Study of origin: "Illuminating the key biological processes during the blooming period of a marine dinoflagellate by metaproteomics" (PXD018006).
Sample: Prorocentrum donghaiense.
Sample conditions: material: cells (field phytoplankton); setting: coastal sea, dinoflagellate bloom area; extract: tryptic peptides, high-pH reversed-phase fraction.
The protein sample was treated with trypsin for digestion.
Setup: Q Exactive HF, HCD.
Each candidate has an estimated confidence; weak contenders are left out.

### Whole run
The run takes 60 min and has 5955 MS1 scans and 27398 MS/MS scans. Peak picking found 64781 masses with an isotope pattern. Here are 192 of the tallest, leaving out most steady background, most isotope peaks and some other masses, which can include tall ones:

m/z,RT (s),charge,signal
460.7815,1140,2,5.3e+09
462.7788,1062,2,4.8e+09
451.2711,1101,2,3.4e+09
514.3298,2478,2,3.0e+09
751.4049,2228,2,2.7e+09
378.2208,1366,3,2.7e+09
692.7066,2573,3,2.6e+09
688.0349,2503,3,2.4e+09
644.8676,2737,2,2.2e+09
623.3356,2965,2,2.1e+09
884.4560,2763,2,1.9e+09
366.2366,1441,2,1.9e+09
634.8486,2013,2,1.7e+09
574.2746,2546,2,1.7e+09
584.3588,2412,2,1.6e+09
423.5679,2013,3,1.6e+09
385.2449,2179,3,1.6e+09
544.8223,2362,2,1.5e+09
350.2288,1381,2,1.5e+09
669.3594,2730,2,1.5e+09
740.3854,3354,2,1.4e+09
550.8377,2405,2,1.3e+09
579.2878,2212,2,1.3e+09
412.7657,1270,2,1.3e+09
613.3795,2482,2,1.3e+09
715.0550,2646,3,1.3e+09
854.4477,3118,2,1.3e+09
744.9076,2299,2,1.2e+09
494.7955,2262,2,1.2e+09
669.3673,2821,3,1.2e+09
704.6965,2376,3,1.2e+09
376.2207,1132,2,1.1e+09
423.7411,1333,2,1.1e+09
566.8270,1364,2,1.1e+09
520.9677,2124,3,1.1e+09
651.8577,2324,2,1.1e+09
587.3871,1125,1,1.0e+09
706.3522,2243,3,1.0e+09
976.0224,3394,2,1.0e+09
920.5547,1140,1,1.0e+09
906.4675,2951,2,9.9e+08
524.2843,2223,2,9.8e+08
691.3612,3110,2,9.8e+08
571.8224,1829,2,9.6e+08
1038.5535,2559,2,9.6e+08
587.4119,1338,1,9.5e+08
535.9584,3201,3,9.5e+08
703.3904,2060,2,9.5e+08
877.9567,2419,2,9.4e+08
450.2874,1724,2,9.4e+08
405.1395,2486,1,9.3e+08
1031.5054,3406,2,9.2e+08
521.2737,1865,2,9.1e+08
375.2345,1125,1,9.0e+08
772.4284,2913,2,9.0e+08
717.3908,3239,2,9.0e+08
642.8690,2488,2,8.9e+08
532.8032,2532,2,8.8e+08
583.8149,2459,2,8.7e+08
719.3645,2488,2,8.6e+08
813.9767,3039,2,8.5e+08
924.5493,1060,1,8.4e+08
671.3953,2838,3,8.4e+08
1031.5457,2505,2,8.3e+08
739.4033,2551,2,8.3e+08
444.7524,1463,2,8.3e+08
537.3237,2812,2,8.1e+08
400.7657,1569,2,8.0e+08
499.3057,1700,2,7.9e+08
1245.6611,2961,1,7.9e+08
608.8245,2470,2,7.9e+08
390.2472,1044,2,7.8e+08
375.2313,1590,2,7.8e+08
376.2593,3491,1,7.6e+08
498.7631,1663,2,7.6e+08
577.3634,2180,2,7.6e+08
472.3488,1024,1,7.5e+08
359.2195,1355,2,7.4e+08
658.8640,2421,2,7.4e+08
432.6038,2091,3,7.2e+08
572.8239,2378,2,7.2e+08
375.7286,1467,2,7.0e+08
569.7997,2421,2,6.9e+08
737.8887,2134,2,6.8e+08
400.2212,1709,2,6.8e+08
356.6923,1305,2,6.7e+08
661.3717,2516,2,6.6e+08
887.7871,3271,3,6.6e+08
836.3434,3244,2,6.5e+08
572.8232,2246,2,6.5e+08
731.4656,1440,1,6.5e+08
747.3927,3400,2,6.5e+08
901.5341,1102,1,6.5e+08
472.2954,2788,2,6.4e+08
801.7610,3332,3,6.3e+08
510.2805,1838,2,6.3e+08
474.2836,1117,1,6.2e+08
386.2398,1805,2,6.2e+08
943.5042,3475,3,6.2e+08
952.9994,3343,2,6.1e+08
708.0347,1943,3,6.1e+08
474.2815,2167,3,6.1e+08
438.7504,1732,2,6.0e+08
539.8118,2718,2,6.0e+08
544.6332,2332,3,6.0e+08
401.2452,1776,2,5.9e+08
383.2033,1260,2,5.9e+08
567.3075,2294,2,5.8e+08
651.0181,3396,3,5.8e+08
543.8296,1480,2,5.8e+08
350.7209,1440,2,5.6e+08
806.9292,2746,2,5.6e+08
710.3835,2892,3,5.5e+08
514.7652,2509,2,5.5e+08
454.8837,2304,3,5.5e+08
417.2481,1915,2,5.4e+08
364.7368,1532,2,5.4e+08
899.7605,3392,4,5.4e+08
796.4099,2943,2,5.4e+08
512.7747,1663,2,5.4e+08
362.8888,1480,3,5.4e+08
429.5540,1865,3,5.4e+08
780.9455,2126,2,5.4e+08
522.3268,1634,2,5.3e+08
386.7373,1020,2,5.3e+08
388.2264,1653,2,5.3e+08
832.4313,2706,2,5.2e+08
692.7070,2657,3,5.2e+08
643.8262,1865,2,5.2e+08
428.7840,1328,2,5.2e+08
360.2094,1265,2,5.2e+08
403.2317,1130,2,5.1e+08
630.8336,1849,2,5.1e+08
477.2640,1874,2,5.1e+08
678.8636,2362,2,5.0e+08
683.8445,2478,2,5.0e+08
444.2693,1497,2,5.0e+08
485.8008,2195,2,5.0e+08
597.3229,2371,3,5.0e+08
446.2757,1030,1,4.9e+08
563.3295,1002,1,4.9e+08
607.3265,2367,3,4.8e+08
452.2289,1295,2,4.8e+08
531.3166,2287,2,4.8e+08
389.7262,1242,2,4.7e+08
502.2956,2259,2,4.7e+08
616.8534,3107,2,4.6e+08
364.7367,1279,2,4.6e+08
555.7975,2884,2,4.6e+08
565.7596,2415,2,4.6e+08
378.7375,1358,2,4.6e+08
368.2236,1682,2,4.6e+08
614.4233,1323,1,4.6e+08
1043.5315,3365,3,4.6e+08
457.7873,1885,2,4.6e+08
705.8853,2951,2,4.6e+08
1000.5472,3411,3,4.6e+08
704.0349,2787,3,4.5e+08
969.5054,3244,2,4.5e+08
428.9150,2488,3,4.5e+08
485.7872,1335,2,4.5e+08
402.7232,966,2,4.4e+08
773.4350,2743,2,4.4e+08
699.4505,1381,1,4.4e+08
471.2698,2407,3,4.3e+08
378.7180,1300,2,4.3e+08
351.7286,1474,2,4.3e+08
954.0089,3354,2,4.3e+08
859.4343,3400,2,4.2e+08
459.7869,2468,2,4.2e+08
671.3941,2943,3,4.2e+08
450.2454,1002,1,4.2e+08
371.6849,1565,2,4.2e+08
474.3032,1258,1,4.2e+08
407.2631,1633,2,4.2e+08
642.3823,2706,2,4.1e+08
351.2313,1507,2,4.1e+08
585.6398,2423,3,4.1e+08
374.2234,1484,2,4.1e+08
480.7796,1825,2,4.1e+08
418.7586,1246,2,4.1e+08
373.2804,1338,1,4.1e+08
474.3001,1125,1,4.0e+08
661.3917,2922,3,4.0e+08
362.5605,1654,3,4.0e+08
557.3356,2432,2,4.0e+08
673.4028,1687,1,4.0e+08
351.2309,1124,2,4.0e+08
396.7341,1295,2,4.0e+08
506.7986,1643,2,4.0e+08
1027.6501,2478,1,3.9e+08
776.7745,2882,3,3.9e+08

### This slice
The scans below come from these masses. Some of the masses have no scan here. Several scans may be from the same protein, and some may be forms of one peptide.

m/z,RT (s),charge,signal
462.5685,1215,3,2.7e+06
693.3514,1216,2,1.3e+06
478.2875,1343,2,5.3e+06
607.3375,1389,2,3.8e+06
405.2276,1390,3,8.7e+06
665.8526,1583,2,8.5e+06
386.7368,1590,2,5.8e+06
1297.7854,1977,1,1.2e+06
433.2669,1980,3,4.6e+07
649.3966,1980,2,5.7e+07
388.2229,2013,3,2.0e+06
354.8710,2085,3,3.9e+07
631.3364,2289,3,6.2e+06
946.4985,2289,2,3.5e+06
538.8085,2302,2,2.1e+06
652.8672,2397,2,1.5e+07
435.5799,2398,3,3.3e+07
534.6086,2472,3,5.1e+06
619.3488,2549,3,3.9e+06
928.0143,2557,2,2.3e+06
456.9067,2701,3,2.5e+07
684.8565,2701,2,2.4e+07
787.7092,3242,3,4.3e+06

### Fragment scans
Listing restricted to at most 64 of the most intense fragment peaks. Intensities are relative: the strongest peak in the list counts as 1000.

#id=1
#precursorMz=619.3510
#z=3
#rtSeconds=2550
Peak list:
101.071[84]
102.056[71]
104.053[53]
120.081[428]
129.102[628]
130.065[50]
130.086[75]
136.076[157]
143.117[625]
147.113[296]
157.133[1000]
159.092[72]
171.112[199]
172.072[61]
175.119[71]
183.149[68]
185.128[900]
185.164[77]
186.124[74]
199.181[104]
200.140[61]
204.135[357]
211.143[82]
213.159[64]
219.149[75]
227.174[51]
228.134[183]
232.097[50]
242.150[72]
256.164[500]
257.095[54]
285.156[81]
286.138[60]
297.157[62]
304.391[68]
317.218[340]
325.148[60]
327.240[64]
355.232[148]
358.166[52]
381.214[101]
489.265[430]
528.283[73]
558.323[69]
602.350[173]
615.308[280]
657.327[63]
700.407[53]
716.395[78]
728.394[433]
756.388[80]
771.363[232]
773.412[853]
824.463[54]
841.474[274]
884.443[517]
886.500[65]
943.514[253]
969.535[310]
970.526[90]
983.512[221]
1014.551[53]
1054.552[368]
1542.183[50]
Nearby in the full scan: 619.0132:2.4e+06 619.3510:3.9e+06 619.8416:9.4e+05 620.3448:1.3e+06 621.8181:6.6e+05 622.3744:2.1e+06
Match: KTQQELLAGLGNLGDLGK picked at isotope +1
How sure: very high
Source protein: Calcineurin-like phosphoesterase domain-containing protein (PCOR1329_LOCUS47967, A0ABN9UFD0, Prorocentrum cordatum)
Fragment matches:
147.113 → y1 +K
204.135 → y2 +G
317.218 → y3 +L
489.265 → y5 +GD
602.350 → y6 +L
716.395 → y7 +N
773.412 → y8 +G
886.500 → y9 +L
943.514 → y10 +G
1014.551 → y11 +A
615.308 → b5
728.394 → b6 +L
841.474 → b7 +L
969.535 → b9 +AG
129.102 → y1-H2O
130.086 → y1-NH3
186.124 → y2-H2O
756.388 → y8-NH3
824.463 → b7-NH3
228.134 → internal-GLG
242.150 → internal-LAG
285.156 → internal-LGN
286.138 → internal-LGD
355.232 → internal-LLAG
101.071 → Imm-Q
102.056 → Imm-E

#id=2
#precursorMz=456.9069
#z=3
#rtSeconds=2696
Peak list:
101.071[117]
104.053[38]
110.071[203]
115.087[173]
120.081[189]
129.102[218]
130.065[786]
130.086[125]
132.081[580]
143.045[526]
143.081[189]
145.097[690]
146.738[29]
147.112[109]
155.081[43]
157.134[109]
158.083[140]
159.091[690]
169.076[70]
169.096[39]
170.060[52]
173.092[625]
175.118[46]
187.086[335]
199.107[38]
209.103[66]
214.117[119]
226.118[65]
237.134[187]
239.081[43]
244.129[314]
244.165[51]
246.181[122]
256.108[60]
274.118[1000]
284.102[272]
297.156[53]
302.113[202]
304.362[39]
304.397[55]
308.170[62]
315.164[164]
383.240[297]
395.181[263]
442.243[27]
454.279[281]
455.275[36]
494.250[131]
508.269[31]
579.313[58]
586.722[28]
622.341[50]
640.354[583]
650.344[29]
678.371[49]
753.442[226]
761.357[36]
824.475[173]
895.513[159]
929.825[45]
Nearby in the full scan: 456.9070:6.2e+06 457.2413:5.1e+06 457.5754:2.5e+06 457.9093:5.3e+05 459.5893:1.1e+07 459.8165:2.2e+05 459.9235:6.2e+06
Match: DWTAAAIWAHVK
How sure: very high
Source protein: Uncharacterized protein (PCOR1329_LOCUS34932, A0ABN9T3M1, Prorocentrum cordatum)
Fragment matches:
147.112 → y1 +K
246.181 → y2 +V
383.240 → y3 +H
454.279 → y4 +A
640.354 → y5 +W
753.442 → y6 +I
824.475 → y7 +A
895.513 → y8 +A
302.113 → b2 +DW
129.102 → y1-H2O
130.086 → y1-NH3
284.102 → b2-H2O
274.118 → a2
214.117 → internal-AAA
226.118 → internal-TAA-H2O
244.129 → internal-TAA
308.170 → internal-AHV
315.164 → internal-TAAA
395.181 → internal-WAH
442.243 → internal-AAIW
494.250 → internal-WAHV
508.269 → internal-IWAH
110.071 → Imm-H
159.091 → Imm-W

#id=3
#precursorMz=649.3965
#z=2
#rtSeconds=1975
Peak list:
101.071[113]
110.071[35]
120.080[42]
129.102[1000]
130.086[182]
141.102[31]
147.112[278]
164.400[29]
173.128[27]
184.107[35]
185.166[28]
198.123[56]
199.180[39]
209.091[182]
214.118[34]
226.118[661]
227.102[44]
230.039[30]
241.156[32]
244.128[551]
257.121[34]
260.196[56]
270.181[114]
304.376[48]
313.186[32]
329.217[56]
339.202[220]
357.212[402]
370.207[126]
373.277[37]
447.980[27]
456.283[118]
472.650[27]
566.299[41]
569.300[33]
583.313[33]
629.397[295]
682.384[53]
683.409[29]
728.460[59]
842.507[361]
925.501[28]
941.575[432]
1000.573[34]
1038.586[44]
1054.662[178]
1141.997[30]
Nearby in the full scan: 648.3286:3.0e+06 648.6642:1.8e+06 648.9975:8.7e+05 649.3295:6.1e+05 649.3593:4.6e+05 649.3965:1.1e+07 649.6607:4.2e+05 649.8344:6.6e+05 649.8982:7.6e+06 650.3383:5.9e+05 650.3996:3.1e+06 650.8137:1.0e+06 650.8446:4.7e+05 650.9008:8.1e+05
Match: DKIVNVGAQLIK
How sure: very high
Source protein: CCT-eta (PCOR1329_LOCUS28902, A0ABN9SFN6, Prorocentrum cordatum)
Fragment matches:
147.112 → y1 +K
260.196 → y2 +I
373.277 → y3 +L
629.397 → y6 +GAQ
728.460 → y7 +V
842.507 → y8 +N
941.575 → y9 +V
1054.662 → y10 +I
244.128 → b2 +DK
357.212 → b3 +I
456.283 → b4 +V
925.501 → b9
1038.586 → b10 +L
129.102 → y1-H2O
130.086 → y1-NH3
226.118 → b2-H2O
227.102 → b2-NH3
339.202 → b3-H2O
329.217 → a3
214.118 → internal-VN
313.186 → internal-VNV
370.207 → internal-VNVG
101.071 → Imm-Q

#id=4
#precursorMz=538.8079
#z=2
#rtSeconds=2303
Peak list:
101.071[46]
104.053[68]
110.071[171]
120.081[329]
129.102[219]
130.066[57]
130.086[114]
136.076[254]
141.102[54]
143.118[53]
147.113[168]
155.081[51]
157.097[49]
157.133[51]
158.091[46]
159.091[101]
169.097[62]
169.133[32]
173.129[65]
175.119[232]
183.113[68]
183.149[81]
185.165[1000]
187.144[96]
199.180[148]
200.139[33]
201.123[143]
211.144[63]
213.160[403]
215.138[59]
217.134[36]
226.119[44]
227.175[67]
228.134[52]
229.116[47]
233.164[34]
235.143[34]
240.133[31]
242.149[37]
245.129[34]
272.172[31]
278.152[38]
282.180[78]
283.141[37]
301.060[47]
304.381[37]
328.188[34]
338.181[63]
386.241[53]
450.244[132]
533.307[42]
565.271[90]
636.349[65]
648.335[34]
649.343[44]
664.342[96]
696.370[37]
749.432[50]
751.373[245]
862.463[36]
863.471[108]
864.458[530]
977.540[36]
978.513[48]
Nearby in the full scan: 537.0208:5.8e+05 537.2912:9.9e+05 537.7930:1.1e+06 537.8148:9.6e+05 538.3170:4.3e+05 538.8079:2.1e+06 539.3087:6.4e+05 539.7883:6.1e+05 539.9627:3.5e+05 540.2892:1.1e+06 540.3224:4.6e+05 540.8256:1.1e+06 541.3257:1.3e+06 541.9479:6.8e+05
Match: VLLSVDQFR
How sure: very high
Source protein: Uncharacterized protein (PCOR1329_LOCUS39915, A0ABN9TKJ5, Prorocentrum cordatum)
Fragment matches:
175.119 → y1 +R
450.244 → y3 +QF
565.271 → y4 +D
283.141 → y4++
664.342 → y5 +V
751.373 → y6 +S
864.458 → y7 +L
977.540 → y8 +L
213.160 → b2 +VL
158.091 → y1-NH3
185.165 → a2
173.129 → internal-LS-CO
183.113 → internal-LS-H2O
199.180 → internal-LL-CO
201.123 → internal-LS
227.175 → internal-LL
101.071 → Imm-Q
120.081 → Imm-F

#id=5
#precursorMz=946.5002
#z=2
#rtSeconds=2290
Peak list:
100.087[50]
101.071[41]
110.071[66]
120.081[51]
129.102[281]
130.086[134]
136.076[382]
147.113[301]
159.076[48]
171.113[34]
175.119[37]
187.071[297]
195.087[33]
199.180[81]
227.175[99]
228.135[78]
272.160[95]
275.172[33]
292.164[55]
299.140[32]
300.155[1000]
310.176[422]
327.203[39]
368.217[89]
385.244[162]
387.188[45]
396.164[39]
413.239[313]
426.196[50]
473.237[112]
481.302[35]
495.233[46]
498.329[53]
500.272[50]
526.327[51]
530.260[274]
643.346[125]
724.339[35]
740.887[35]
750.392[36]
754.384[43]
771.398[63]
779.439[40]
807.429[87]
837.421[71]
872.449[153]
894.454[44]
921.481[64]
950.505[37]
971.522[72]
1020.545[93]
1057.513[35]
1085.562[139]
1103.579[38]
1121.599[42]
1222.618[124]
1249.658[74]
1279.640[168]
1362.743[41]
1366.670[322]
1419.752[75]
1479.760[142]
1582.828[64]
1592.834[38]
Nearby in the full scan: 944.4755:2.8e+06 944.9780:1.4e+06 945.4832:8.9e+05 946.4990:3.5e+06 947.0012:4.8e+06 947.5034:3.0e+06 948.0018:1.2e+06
Match: GELLLSGHNVTQLGYYK
How sure: very high
Source protein: RING-type domain-containing protein (PCOR1329_LOCUS25592, A0ABN9S5B4, Prorocentrum cordatum)
Fragment matches:
147.113 → y1 +K
310.176 → y2 +Y
473.237 → y3 +Y
530.260 → y4 +G
643.346 → y5 +L
771.398 → y6 +Q
872.449 → y7 +T
971.522 → y8 +V
1085.562 → y9 +N
1222.618 → y10 +H
1279.640 → y11 +G
1366.670 → y12 +S
1479.760 → y13 +L
1592.834 → y14 +L
187.071 → b2 +GE
300.155 → b3 +L
413.239 → b4 +L
526.327 → b5 +L
807.429 → b8 +SGH
921.481 → b9 +N
1020.545 → b10 +V
1121.599 → b11 +T
1249.658 → b12 +Q
1362.743 → b13 +L
1419.752 → b14 +G
1582.828 → b15 +Y
129.102 → y1-H2O
130.086 → y1-NH3
292.164 → y2-H2O
754.384 → y6-NH3
1103.579 → b11-H2O
159.076 → a2
272.160 → a3
385.244 → a4
498.329 → a5
779.439 → a8
171.113 → internal-LG
195.087 → internal-GH
199.180 → internal-LL-CO
227.175 → internal-LL
396.164 → internal-SGHN
101.071 → Imm-Q
110.071 → Imm-H
136.076 → Imm-Y

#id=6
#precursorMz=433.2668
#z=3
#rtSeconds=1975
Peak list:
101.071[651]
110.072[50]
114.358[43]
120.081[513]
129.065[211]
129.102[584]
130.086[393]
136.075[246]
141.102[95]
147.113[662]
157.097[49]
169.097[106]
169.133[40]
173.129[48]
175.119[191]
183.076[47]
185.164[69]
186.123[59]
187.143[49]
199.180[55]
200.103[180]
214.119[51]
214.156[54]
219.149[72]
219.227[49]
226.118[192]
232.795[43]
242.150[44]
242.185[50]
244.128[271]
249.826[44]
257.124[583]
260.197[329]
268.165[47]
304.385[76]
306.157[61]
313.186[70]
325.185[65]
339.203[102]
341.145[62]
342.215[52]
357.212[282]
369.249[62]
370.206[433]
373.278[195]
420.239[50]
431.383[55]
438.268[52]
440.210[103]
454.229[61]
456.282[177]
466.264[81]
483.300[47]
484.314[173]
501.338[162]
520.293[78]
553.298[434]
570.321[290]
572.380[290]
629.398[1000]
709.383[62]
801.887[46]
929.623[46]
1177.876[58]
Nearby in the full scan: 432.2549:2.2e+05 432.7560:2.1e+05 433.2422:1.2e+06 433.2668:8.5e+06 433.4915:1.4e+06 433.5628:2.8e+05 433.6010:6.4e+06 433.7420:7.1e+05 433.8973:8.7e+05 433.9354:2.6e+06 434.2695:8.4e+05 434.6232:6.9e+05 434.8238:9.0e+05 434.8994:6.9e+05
Same neutral mass as scan 3, in a different charge state and at about the same time. Recurring here: scan 3's b2, b3, b4, y1, y2, y3 and y6.
Match: DKIVNVGAQLIK
How sure: very high
Source protein: CCT-eta (PCOR1329_LOCUS28902, A0ABN9SFN6, Prorocentrum cordatum)
Fragment matches:
147.113 → y1 +K
260.197 → y2 +I
373.278 → y3 +L
187.143 → y3++
501.338 → y4 +Q
572.380 → y5 +A
629.398 → y6 +G
244.128 → b2 +DK
357.212 → b3 +I
456.282 → b4 +V
570.321 → b5 +N
129.102 → y1-H2O
130.086 → y1-NH3
242.185 → y2-H2O
484.314 → y4-NH3
226.118 → b2-H2O
339.203 → b3-H2O
438.268 → b4-H2O
553.298 → b5-NH3
709.383 → b7-NH3
129.065 → internal-GA
157.097 → internal-VG
186.123 → internal-VN-CO
200.103 → internal-AQ
214.119 → internal-VN
214.156 → internal-QL-CO
242.150 → internal-QL
257.124 → internal-GAQ
313.186 → internal-VNV
370.206 → internal-VNVG
101.071 → Imm-Q

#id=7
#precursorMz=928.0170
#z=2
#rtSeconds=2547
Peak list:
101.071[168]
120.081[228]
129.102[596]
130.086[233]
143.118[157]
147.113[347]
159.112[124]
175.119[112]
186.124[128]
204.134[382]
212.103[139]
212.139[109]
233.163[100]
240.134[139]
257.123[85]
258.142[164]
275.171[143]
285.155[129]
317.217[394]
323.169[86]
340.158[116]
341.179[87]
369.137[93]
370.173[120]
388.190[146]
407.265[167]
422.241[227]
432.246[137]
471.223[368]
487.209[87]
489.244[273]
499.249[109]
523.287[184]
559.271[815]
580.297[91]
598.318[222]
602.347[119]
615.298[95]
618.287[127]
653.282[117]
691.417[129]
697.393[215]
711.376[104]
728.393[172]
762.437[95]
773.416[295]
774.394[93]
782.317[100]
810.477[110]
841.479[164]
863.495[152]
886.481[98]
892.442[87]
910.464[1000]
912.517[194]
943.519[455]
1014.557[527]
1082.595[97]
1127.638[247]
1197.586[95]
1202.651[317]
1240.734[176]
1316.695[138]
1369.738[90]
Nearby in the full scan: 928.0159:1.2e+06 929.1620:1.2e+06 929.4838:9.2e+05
Match: KTQQELLAGLGNLGDLGK
How sure: very high
Source protein: Calcineurin-like phosphoesterase domain-containing protein (PCOR1329_LOCUS47967, A0ABN9UFD0, Prorocentrum cordatum)
Fragment matches:
147.113 → y1 +K
204.134 → y2 +G
317.217 → y3 +L
432.246 → y4 +D
602.347 → y6 +LG
773.416 → y8 +GN
943.519 → y10 +GL
1014.557 → y11 +A
1127.638 → y12 +L
1240.734 → y13 +L
728.393 → b6
841.479 → b7 +L
912.517 → b8 +A
129.102 → y1-H2O
130.086 → y1-NH3
186.124 → y2-H2O
212.139 → b2-H2O
341.179 → b3-NH3
711.376 → b6-NH3
285.155 → internal-LGN
499.249 → internal-QQEL
101.071 → Imm-Q

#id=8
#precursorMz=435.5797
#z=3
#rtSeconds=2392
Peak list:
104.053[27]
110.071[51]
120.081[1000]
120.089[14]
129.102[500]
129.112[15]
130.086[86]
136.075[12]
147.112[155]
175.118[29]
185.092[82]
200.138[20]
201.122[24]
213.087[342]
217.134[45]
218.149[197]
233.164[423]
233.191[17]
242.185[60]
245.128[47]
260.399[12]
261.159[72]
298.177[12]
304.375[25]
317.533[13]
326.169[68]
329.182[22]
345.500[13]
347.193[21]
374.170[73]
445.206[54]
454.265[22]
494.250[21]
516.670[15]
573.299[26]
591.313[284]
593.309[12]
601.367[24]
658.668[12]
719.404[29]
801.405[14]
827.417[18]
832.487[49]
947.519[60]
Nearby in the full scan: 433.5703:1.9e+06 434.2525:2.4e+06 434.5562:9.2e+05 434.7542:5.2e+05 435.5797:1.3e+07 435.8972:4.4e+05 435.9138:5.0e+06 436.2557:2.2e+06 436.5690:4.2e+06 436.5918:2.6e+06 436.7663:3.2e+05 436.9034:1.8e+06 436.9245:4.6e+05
Match: LFPDLKPFEAK
How sure: very high
Source protein: glutamate--tRNA ligase (PCOR1329_LOCUS40894, A0ABN9TNV8, Prorocentrum cordatum)
Fragment matches:
147.112 → y1 +K
218.149 → y2 +A
347.193 → y3 +E
591.313 → y5 +PF
719.404 → y6 +K
832.487 → y7 +L
947.519 → y8 +D
261.159 → b2 +LF
129.102 → y1-H2O
130.086 → y1-NH3
200.138 → y2-H2O
201.122 → y2-NH3
329.182 → y3-H2O
573.299 → y5-H2O
233.164 → a2
185.092 → internal-PD-CO
213.087 → internal-PD
217.134 → internal-FP-CO
242.185 → internal-LK
245.128 → internal-FP
326.169 → internal-PDL
374.170 → internal-PFE
445.206 → internal-PFEA
454.265 → internal-PDLK
120.081 → Imm-F

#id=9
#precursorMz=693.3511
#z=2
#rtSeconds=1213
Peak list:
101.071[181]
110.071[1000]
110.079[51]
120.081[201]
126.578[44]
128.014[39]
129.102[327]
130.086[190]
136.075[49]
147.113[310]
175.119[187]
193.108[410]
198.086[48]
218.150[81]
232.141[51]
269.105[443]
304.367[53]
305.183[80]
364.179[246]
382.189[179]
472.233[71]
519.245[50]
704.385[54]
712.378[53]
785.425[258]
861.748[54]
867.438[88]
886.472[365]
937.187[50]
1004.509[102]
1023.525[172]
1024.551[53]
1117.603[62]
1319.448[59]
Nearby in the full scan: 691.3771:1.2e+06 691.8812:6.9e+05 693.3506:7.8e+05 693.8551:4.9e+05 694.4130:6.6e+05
Match: HMIHYGQLTSAK
How sure: high
Source protein: RRM domain-containing protein (PCOR1329_LOCUS48590, A0ABN9UHL7, Prorocentrum cordatum)
Fragment matches:
147.113 → y1 +K
218.150 → y2 +A
305.183 → y3 +S
704.385 → y7
1004.509 → y9 +HY
1117.603 → y10 +I
269.105 → b2 +HM
382.189 → b3 +I
519.245 → b4 +H
129.102 → y1-H2O
130.086 → y1-NH3
364.179 → b3-H2O
101.071 → Imm-Q
110.071 → Imm-H
136.075 → Imm-Y

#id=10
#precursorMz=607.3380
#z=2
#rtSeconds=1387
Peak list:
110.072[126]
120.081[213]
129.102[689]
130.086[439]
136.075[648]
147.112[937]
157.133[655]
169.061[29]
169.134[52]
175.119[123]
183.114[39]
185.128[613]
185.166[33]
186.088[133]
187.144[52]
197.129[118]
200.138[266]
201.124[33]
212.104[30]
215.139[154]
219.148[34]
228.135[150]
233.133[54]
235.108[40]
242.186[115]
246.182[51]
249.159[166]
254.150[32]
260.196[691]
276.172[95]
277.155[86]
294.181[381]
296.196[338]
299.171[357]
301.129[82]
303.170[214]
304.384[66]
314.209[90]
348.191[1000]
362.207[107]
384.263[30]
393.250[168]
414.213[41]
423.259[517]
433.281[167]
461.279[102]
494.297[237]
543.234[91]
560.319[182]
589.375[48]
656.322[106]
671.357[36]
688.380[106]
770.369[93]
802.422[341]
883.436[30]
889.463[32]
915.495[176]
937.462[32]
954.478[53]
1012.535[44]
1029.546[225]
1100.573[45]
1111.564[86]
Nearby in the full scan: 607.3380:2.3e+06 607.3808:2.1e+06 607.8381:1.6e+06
Match: LANLNQHYIK
How sure: very high
Source protein: glutamate--tRNA ligase (PCOR1329_LOCUS40894, A0ABN9TNV8, Prorocentrum cordatum)
Fragment matches:
147.112 → y1 +K
260.196 → y2 +I
423.259 → y3 +Y
560.319 → y4 +H
688.380 → y5 +Q
802.422 → y6 +N
915.495 → y7 +L
1029.546 → y8 +N
1100.573 → y9 +A
185.128 → b2 +LA
299.171 → b3 +N
954.478 → b8
129.102 → y1-H2O
130.086 → y1-NH3
242.186 → y2-H2O
671.357 → y5-NH3
157.133 → a2
186.088 → internal-AN
200.138 → internal-NL-CO
228.135 → internal-NL
249.159 → internal-YI-CO
277.155 → internal-YI
301.129 → internal-HY
414.213 → internal-HYI
543.234 → internal-NQHY
110.072 → Imm-H
136.075 → Imm-Y

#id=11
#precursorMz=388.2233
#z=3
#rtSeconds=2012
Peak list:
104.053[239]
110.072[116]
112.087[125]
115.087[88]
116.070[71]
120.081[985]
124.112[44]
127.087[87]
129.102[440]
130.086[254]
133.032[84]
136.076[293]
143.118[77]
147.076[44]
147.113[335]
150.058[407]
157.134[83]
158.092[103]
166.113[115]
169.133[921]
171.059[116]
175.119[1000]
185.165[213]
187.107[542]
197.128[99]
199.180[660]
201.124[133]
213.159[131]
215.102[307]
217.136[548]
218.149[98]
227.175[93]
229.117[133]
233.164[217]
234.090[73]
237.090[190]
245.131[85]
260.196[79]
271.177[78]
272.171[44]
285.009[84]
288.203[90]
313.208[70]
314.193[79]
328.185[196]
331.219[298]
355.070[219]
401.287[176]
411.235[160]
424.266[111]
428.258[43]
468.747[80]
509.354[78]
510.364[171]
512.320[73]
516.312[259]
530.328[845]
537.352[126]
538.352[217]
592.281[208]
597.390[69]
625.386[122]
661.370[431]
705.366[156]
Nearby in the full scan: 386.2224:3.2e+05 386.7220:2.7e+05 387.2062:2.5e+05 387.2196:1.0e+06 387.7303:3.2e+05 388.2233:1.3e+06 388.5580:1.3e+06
Match: LLDVLYDRR
How sure: high
Source protein: Uncharacterized protein (PCOR1329_LOCUS21385, A0ABN9RJT9, Prorocentrum cordatum)
Fragment matches:
175.119 → y1 +R
331.219 → y2 +R
166.113 → y2++
411.235 → y6++
468.747 → y7++ +D
227.175 → b2 +LL
158.092 → y1-NH3
313.208 → y2-H2O
314.193 → y2-NH3
592.281 → y4-NH3
705.366 → y5-NH3
199.180 → a2
328.185 → internal-LDV
112.087 → Imm-R-NH3
136.076 → Imm-Y

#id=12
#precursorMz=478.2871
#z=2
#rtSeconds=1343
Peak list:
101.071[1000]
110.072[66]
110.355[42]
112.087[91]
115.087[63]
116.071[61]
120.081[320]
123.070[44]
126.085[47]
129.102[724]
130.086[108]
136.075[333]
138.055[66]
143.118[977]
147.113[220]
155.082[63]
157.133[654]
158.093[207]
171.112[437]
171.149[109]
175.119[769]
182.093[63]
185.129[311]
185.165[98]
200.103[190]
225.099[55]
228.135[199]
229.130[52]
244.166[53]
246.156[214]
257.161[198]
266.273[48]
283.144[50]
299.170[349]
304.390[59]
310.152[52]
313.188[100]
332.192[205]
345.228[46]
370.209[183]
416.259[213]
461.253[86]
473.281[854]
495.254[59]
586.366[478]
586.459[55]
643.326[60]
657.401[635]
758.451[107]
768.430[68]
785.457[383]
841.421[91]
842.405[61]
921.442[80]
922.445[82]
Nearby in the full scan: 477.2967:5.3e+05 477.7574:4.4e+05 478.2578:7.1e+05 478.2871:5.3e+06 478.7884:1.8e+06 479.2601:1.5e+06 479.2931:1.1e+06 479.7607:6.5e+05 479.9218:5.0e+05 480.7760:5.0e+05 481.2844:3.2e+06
Match: AVQALGLQR
How sure: high
Source protein: Uncharacterized protein (PCOR1329_LOCUS34156, A0ABN9T061, Prorocentrum cordatum)
Fragment matches:
175.119 → y1 +R
416.259 → y3 +LQ
473.281 → y4 +G
586.366 → y5 +L
657.401 → y6 +A
785.457 → y7 +Q
171.112 → b2 +AV
299.170 → b3 +Q
370.209 → b4 +A
158.093 → y1-NH3
768.430 → y7-NH3
143.118 → a2
157.133 → internal-AL-CO
185.129 → internal-AL
200.103 → internal-QA
228.135 → internal-VQ
313.188 → internal-QAL
101.071 → Imm-Q
112.087 → Imm-R-NH3

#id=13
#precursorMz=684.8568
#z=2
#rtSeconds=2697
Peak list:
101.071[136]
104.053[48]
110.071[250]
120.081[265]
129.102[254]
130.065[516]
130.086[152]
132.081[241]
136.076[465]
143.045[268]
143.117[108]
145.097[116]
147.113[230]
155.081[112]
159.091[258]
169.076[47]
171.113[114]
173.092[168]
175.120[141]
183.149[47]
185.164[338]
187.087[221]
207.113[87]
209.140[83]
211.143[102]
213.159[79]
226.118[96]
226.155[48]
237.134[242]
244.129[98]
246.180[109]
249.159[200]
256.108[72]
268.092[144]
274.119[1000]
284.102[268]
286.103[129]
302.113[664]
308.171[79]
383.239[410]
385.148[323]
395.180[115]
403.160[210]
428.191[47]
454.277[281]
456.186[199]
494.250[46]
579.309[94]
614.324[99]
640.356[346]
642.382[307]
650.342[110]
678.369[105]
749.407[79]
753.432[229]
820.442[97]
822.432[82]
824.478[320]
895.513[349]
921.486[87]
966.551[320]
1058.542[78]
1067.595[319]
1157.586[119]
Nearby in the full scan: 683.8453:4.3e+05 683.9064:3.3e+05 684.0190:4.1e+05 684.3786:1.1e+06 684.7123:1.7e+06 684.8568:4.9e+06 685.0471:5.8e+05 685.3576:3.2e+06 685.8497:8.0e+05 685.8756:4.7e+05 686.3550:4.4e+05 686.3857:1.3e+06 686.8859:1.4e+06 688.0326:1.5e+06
The same neutral mass as scan 2, at another charge and at about the same time. Shared peaks include scan 2's y1, y2, y3, y4, y5, y6, y7 and y8.
Match: DWTAAAIWAHVK
How sure: very high
Source protein: Uncharacterized protein (PCOR1329_LOCUS34932, A0ABN9T3M1, Prorocentrum cordatum)
Fragment matches:
147.113 → y1 +K
246.180 → y2 +V
383.239 → y3 +H
454.277 → y4 +A
640.356 → y5 +W
753.432 → y6 +I
824.478 → y7 +A
895.513 → y8 +A
966.551 → y9 +A
1067.595 → y10 +T
302.113 → b2 +DW
403.160 → b3 +T
129.102 → y1-H2O
130.086 → y1-NH3
284.102 → b2-H2O
385.148 → b3-H2O
456.186 → b4-H2O
274.119 → a2
145.097 → internal-TA-CO
155.081 → internal-TA-H2O
173.092 → internal-TA
209.140 → internal-HV-CO
226.118 → internal-TAA-H2O
237.134 → internal-HV
244.129 → internal-TAA
308.171 → internal-AHV
395.180 → internal-WAH
494.250 → internal-WAHV
110.071 → Imm-H
159.091 → Imm-W

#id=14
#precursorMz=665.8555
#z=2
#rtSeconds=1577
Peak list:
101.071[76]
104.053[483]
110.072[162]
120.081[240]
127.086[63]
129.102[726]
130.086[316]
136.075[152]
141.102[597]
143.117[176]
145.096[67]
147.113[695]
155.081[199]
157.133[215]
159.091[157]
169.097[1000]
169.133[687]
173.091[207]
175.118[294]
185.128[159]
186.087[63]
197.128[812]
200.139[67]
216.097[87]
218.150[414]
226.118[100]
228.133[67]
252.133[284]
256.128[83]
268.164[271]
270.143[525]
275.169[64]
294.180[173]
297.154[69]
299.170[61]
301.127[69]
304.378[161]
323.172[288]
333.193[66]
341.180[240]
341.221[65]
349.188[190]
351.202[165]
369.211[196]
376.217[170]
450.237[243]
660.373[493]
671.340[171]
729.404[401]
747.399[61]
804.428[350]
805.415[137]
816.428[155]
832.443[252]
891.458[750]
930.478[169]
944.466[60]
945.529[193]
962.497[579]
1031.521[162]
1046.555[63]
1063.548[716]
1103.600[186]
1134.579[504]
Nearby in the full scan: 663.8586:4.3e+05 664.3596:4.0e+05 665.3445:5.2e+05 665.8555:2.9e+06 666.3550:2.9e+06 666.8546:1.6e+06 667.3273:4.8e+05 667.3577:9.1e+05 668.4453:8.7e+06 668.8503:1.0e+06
Match: unknown

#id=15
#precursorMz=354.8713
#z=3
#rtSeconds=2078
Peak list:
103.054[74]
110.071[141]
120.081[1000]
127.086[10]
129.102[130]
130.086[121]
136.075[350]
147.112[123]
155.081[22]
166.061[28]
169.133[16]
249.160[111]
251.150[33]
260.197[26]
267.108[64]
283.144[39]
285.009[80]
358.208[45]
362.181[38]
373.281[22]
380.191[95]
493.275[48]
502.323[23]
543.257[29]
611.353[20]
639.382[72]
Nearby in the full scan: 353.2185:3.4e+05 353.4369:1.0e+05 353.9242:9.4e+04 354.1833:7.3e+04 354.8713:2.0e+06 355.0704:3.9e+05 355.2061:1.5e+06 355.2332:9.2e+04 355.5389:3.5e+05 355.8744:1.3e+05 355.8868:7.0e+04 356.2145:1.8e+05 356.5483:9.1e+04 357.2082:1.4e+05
Match: FYIHEILK
How sure: very high
Source protein: non-specific serine/threonine protein kinase (PCOR1329_LOCUS83824, A0ABN9YCI4, Prorocentrum cordatum)
Fragment matches:
147.112 → y1 +K
260.197 → y2 +L
373.281 → y3 +I
502.323 → y4 +E
639.382 → y5 +H
129.102 → y1-H2O
130.086 → y1-NH3
283.144 → a2
251.150 → internal-IH
267.108 → internal-HE
362.181 → internal-IHE-H2O
380.191 → internal-IHE
493.275 → internal-IHEI
543.257 → internal-YIHE
110.071 → Imm-H
120.081 → Imm-F
136.075 → Imm-Y

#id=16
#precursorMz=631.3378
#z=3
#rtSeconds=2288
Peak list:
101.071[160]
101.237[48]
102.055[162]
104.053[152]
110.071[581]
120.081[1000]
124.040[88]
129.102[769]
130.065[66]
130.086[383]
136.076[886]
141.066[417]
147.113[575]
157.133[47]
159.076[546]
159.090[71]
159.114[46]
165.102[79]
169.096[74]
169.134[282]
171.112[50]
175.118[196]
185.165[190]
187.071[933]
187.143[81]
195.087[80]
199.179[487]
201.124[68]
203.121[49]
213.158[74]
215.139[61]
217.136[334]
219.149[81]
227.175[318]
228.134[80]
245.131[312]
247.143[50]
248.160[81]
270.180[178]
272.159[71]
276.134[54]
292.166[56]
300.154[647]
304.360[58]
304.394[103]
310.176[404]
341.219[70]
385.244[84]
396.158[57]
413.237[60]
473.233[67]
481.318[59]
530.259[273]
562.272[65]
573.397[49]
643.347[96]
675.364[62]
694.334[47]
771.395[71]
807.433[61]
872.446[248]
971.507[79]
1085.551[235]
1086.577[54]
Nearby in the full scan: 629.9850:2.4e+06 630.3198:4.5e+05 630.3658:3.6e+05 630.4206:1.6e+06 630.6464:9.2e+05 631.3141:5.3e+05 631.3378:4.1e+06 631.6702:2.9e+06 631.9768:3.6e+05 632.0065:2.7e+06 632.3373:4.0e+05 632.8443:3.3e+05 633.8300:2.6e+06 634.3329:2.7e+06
Same neutral mass as scan 5, in a different charge state and at about the same time. The peaks in common include that scan's y2, y3, y4, y5, y6, y7, y8 and y9.
Match: GELLLSGHNVTQLGYYK
How sure: very high
Source protein: RING-type domain-containing protein (PCOR1329_LOCUS25592, A0ABN9S5B4, Prorocentrum cordatum)
Fragment matches:
147.113 → y1 +K
310.176 → y2 +Y
473.233 → y3 +Y
530.259 → y4 +G
643.347 → y5 +L
771.395 → y6 +Q
872.446 → y7 +T
971.507 → y8 +V
1085.551 → y9 +N
187.071 → b2 +GE
300.154 → b3 +L
413.237 → b4 +L
807.433 → b8
129.102 → y1-H2O
130.086 → y1-NH3
292.166 → y2-H2O
159.076 → a2
272.159 → a3
385.244 → a4
171.112 → internal-LG
195.087 → internal-GH
199.179 → internal-LL-CO
201.124 → internal-LS
227.175 → internal-LL
396.158 → internal-SGHN
101.071 → Imm-Q
102.055 → Imm-E
110.071 → Imm-H
136.076 → Imm-Y

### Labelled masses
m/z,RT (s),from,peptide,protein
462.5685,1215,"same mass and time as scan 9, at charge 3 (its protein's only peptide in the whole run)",HMIHYGQLTSAK,RRM domain-containing protein (A0ABN9UHL7) (rests on one peptide)
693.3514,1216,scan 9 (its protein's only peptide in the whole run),HMIHYGQLTSAK,RRM domain-containing protein (A0ABN9UHL7) (rests on one peptide)
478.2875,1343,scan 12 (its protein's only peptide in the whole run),AVQALGLQR,Uncharacterized protein (A0ABN9T061) (rests on one peptide)
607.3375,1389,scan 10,LANLNQHYIK,glutamate--tRNA ligase (A0ABN9TNV8)
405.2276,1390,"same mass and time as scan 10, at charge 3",LANLNQHYIK,glutamate--tRNA ligase (A0ABN9TNV8)
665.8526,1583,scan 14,unknown,-
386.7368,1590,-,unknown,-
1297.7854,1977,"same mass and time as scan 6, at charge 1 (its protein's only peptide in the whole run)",DKIVNVGAQLIK,CCT-eta (A0ABN9SFN6) (rests on one peptide)
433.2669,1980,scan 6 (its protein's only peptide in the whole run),DKIVNVGAQLIK,CCT-eta (A0ABN9SFN6) (rests on one peptide)
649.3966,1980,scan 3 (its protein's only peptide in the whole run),DKIVNVGAQLIK,CCT-eta (A0ABN9SFN6) (rests on one peptide)
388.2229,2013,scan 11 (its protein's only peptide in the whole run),LLDVLYDRR,Uncharacterized protein (A0ABN9RJT9) (rests on one peptide)
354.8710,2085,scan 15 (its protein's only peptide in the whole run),FYIHEILK,non-specific serine/threonine protein kinase (A0ABN9YCI4) (rests on one peptide)
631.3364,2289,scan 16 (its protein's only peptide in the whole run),GELLLSGHNVTQLGYYK,RING-type domain-containing protein (A0ABN9S5B4) (rests on one peptide)
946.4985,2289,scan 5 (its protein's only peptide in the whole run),GELLLSGHNVTQLGYYK,RING-type domain-containing protein (A0ABN9S5B4) (rests on one peptide)
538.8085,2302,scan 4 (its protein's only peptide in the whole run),VLLSVDQFR,Uncharacterized protein (A0ABN9TKJ5) (rests on one peptide)
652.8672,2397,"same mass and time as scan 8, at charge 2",LFPDLKPFEAK,glutamate--tRNA ligase (A0ABN9TNV8)
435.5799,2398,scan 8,LFPDLKPFEAK,glutamate--tRNA ligase (A0ABN9TNV8)
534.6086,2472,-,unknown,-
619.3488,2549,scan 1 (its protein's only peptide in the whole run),KTQQELLAGLGNLGDLGK picked at isotope +1,Calcineurin-like phosphoesterase domain-containing protein (A0ABN9UFD0) (rests on one peptide)
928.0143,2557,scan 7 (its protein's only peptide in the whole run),KTQQELLAGLGNLGDLGK,Calcineurin-like phosphoesterase domain-containing protein (A0ABN9UFD0) (rests on one peptide)
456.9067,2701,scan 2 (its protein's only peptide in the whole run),DWTAAAIWAHVK,Uncharacterized protein (A0ABN9T3M1) (rests on one peptide)
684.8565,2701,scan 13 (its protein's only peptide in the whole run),DWTAAAIWAHVK,Uncharacterized protein (A0ABN9T3M1) (rests on one peptide)
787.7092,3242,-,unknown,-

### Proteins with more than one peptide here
- Scans 8 and 10: 2 peptides of glutamate--tRNA ligase (PCOR1329_LOCUS40894, A0ABN9TNV8, Prorocentrum cordatum). These scans cover residues 342-351 and 365-375 of its 459 residues.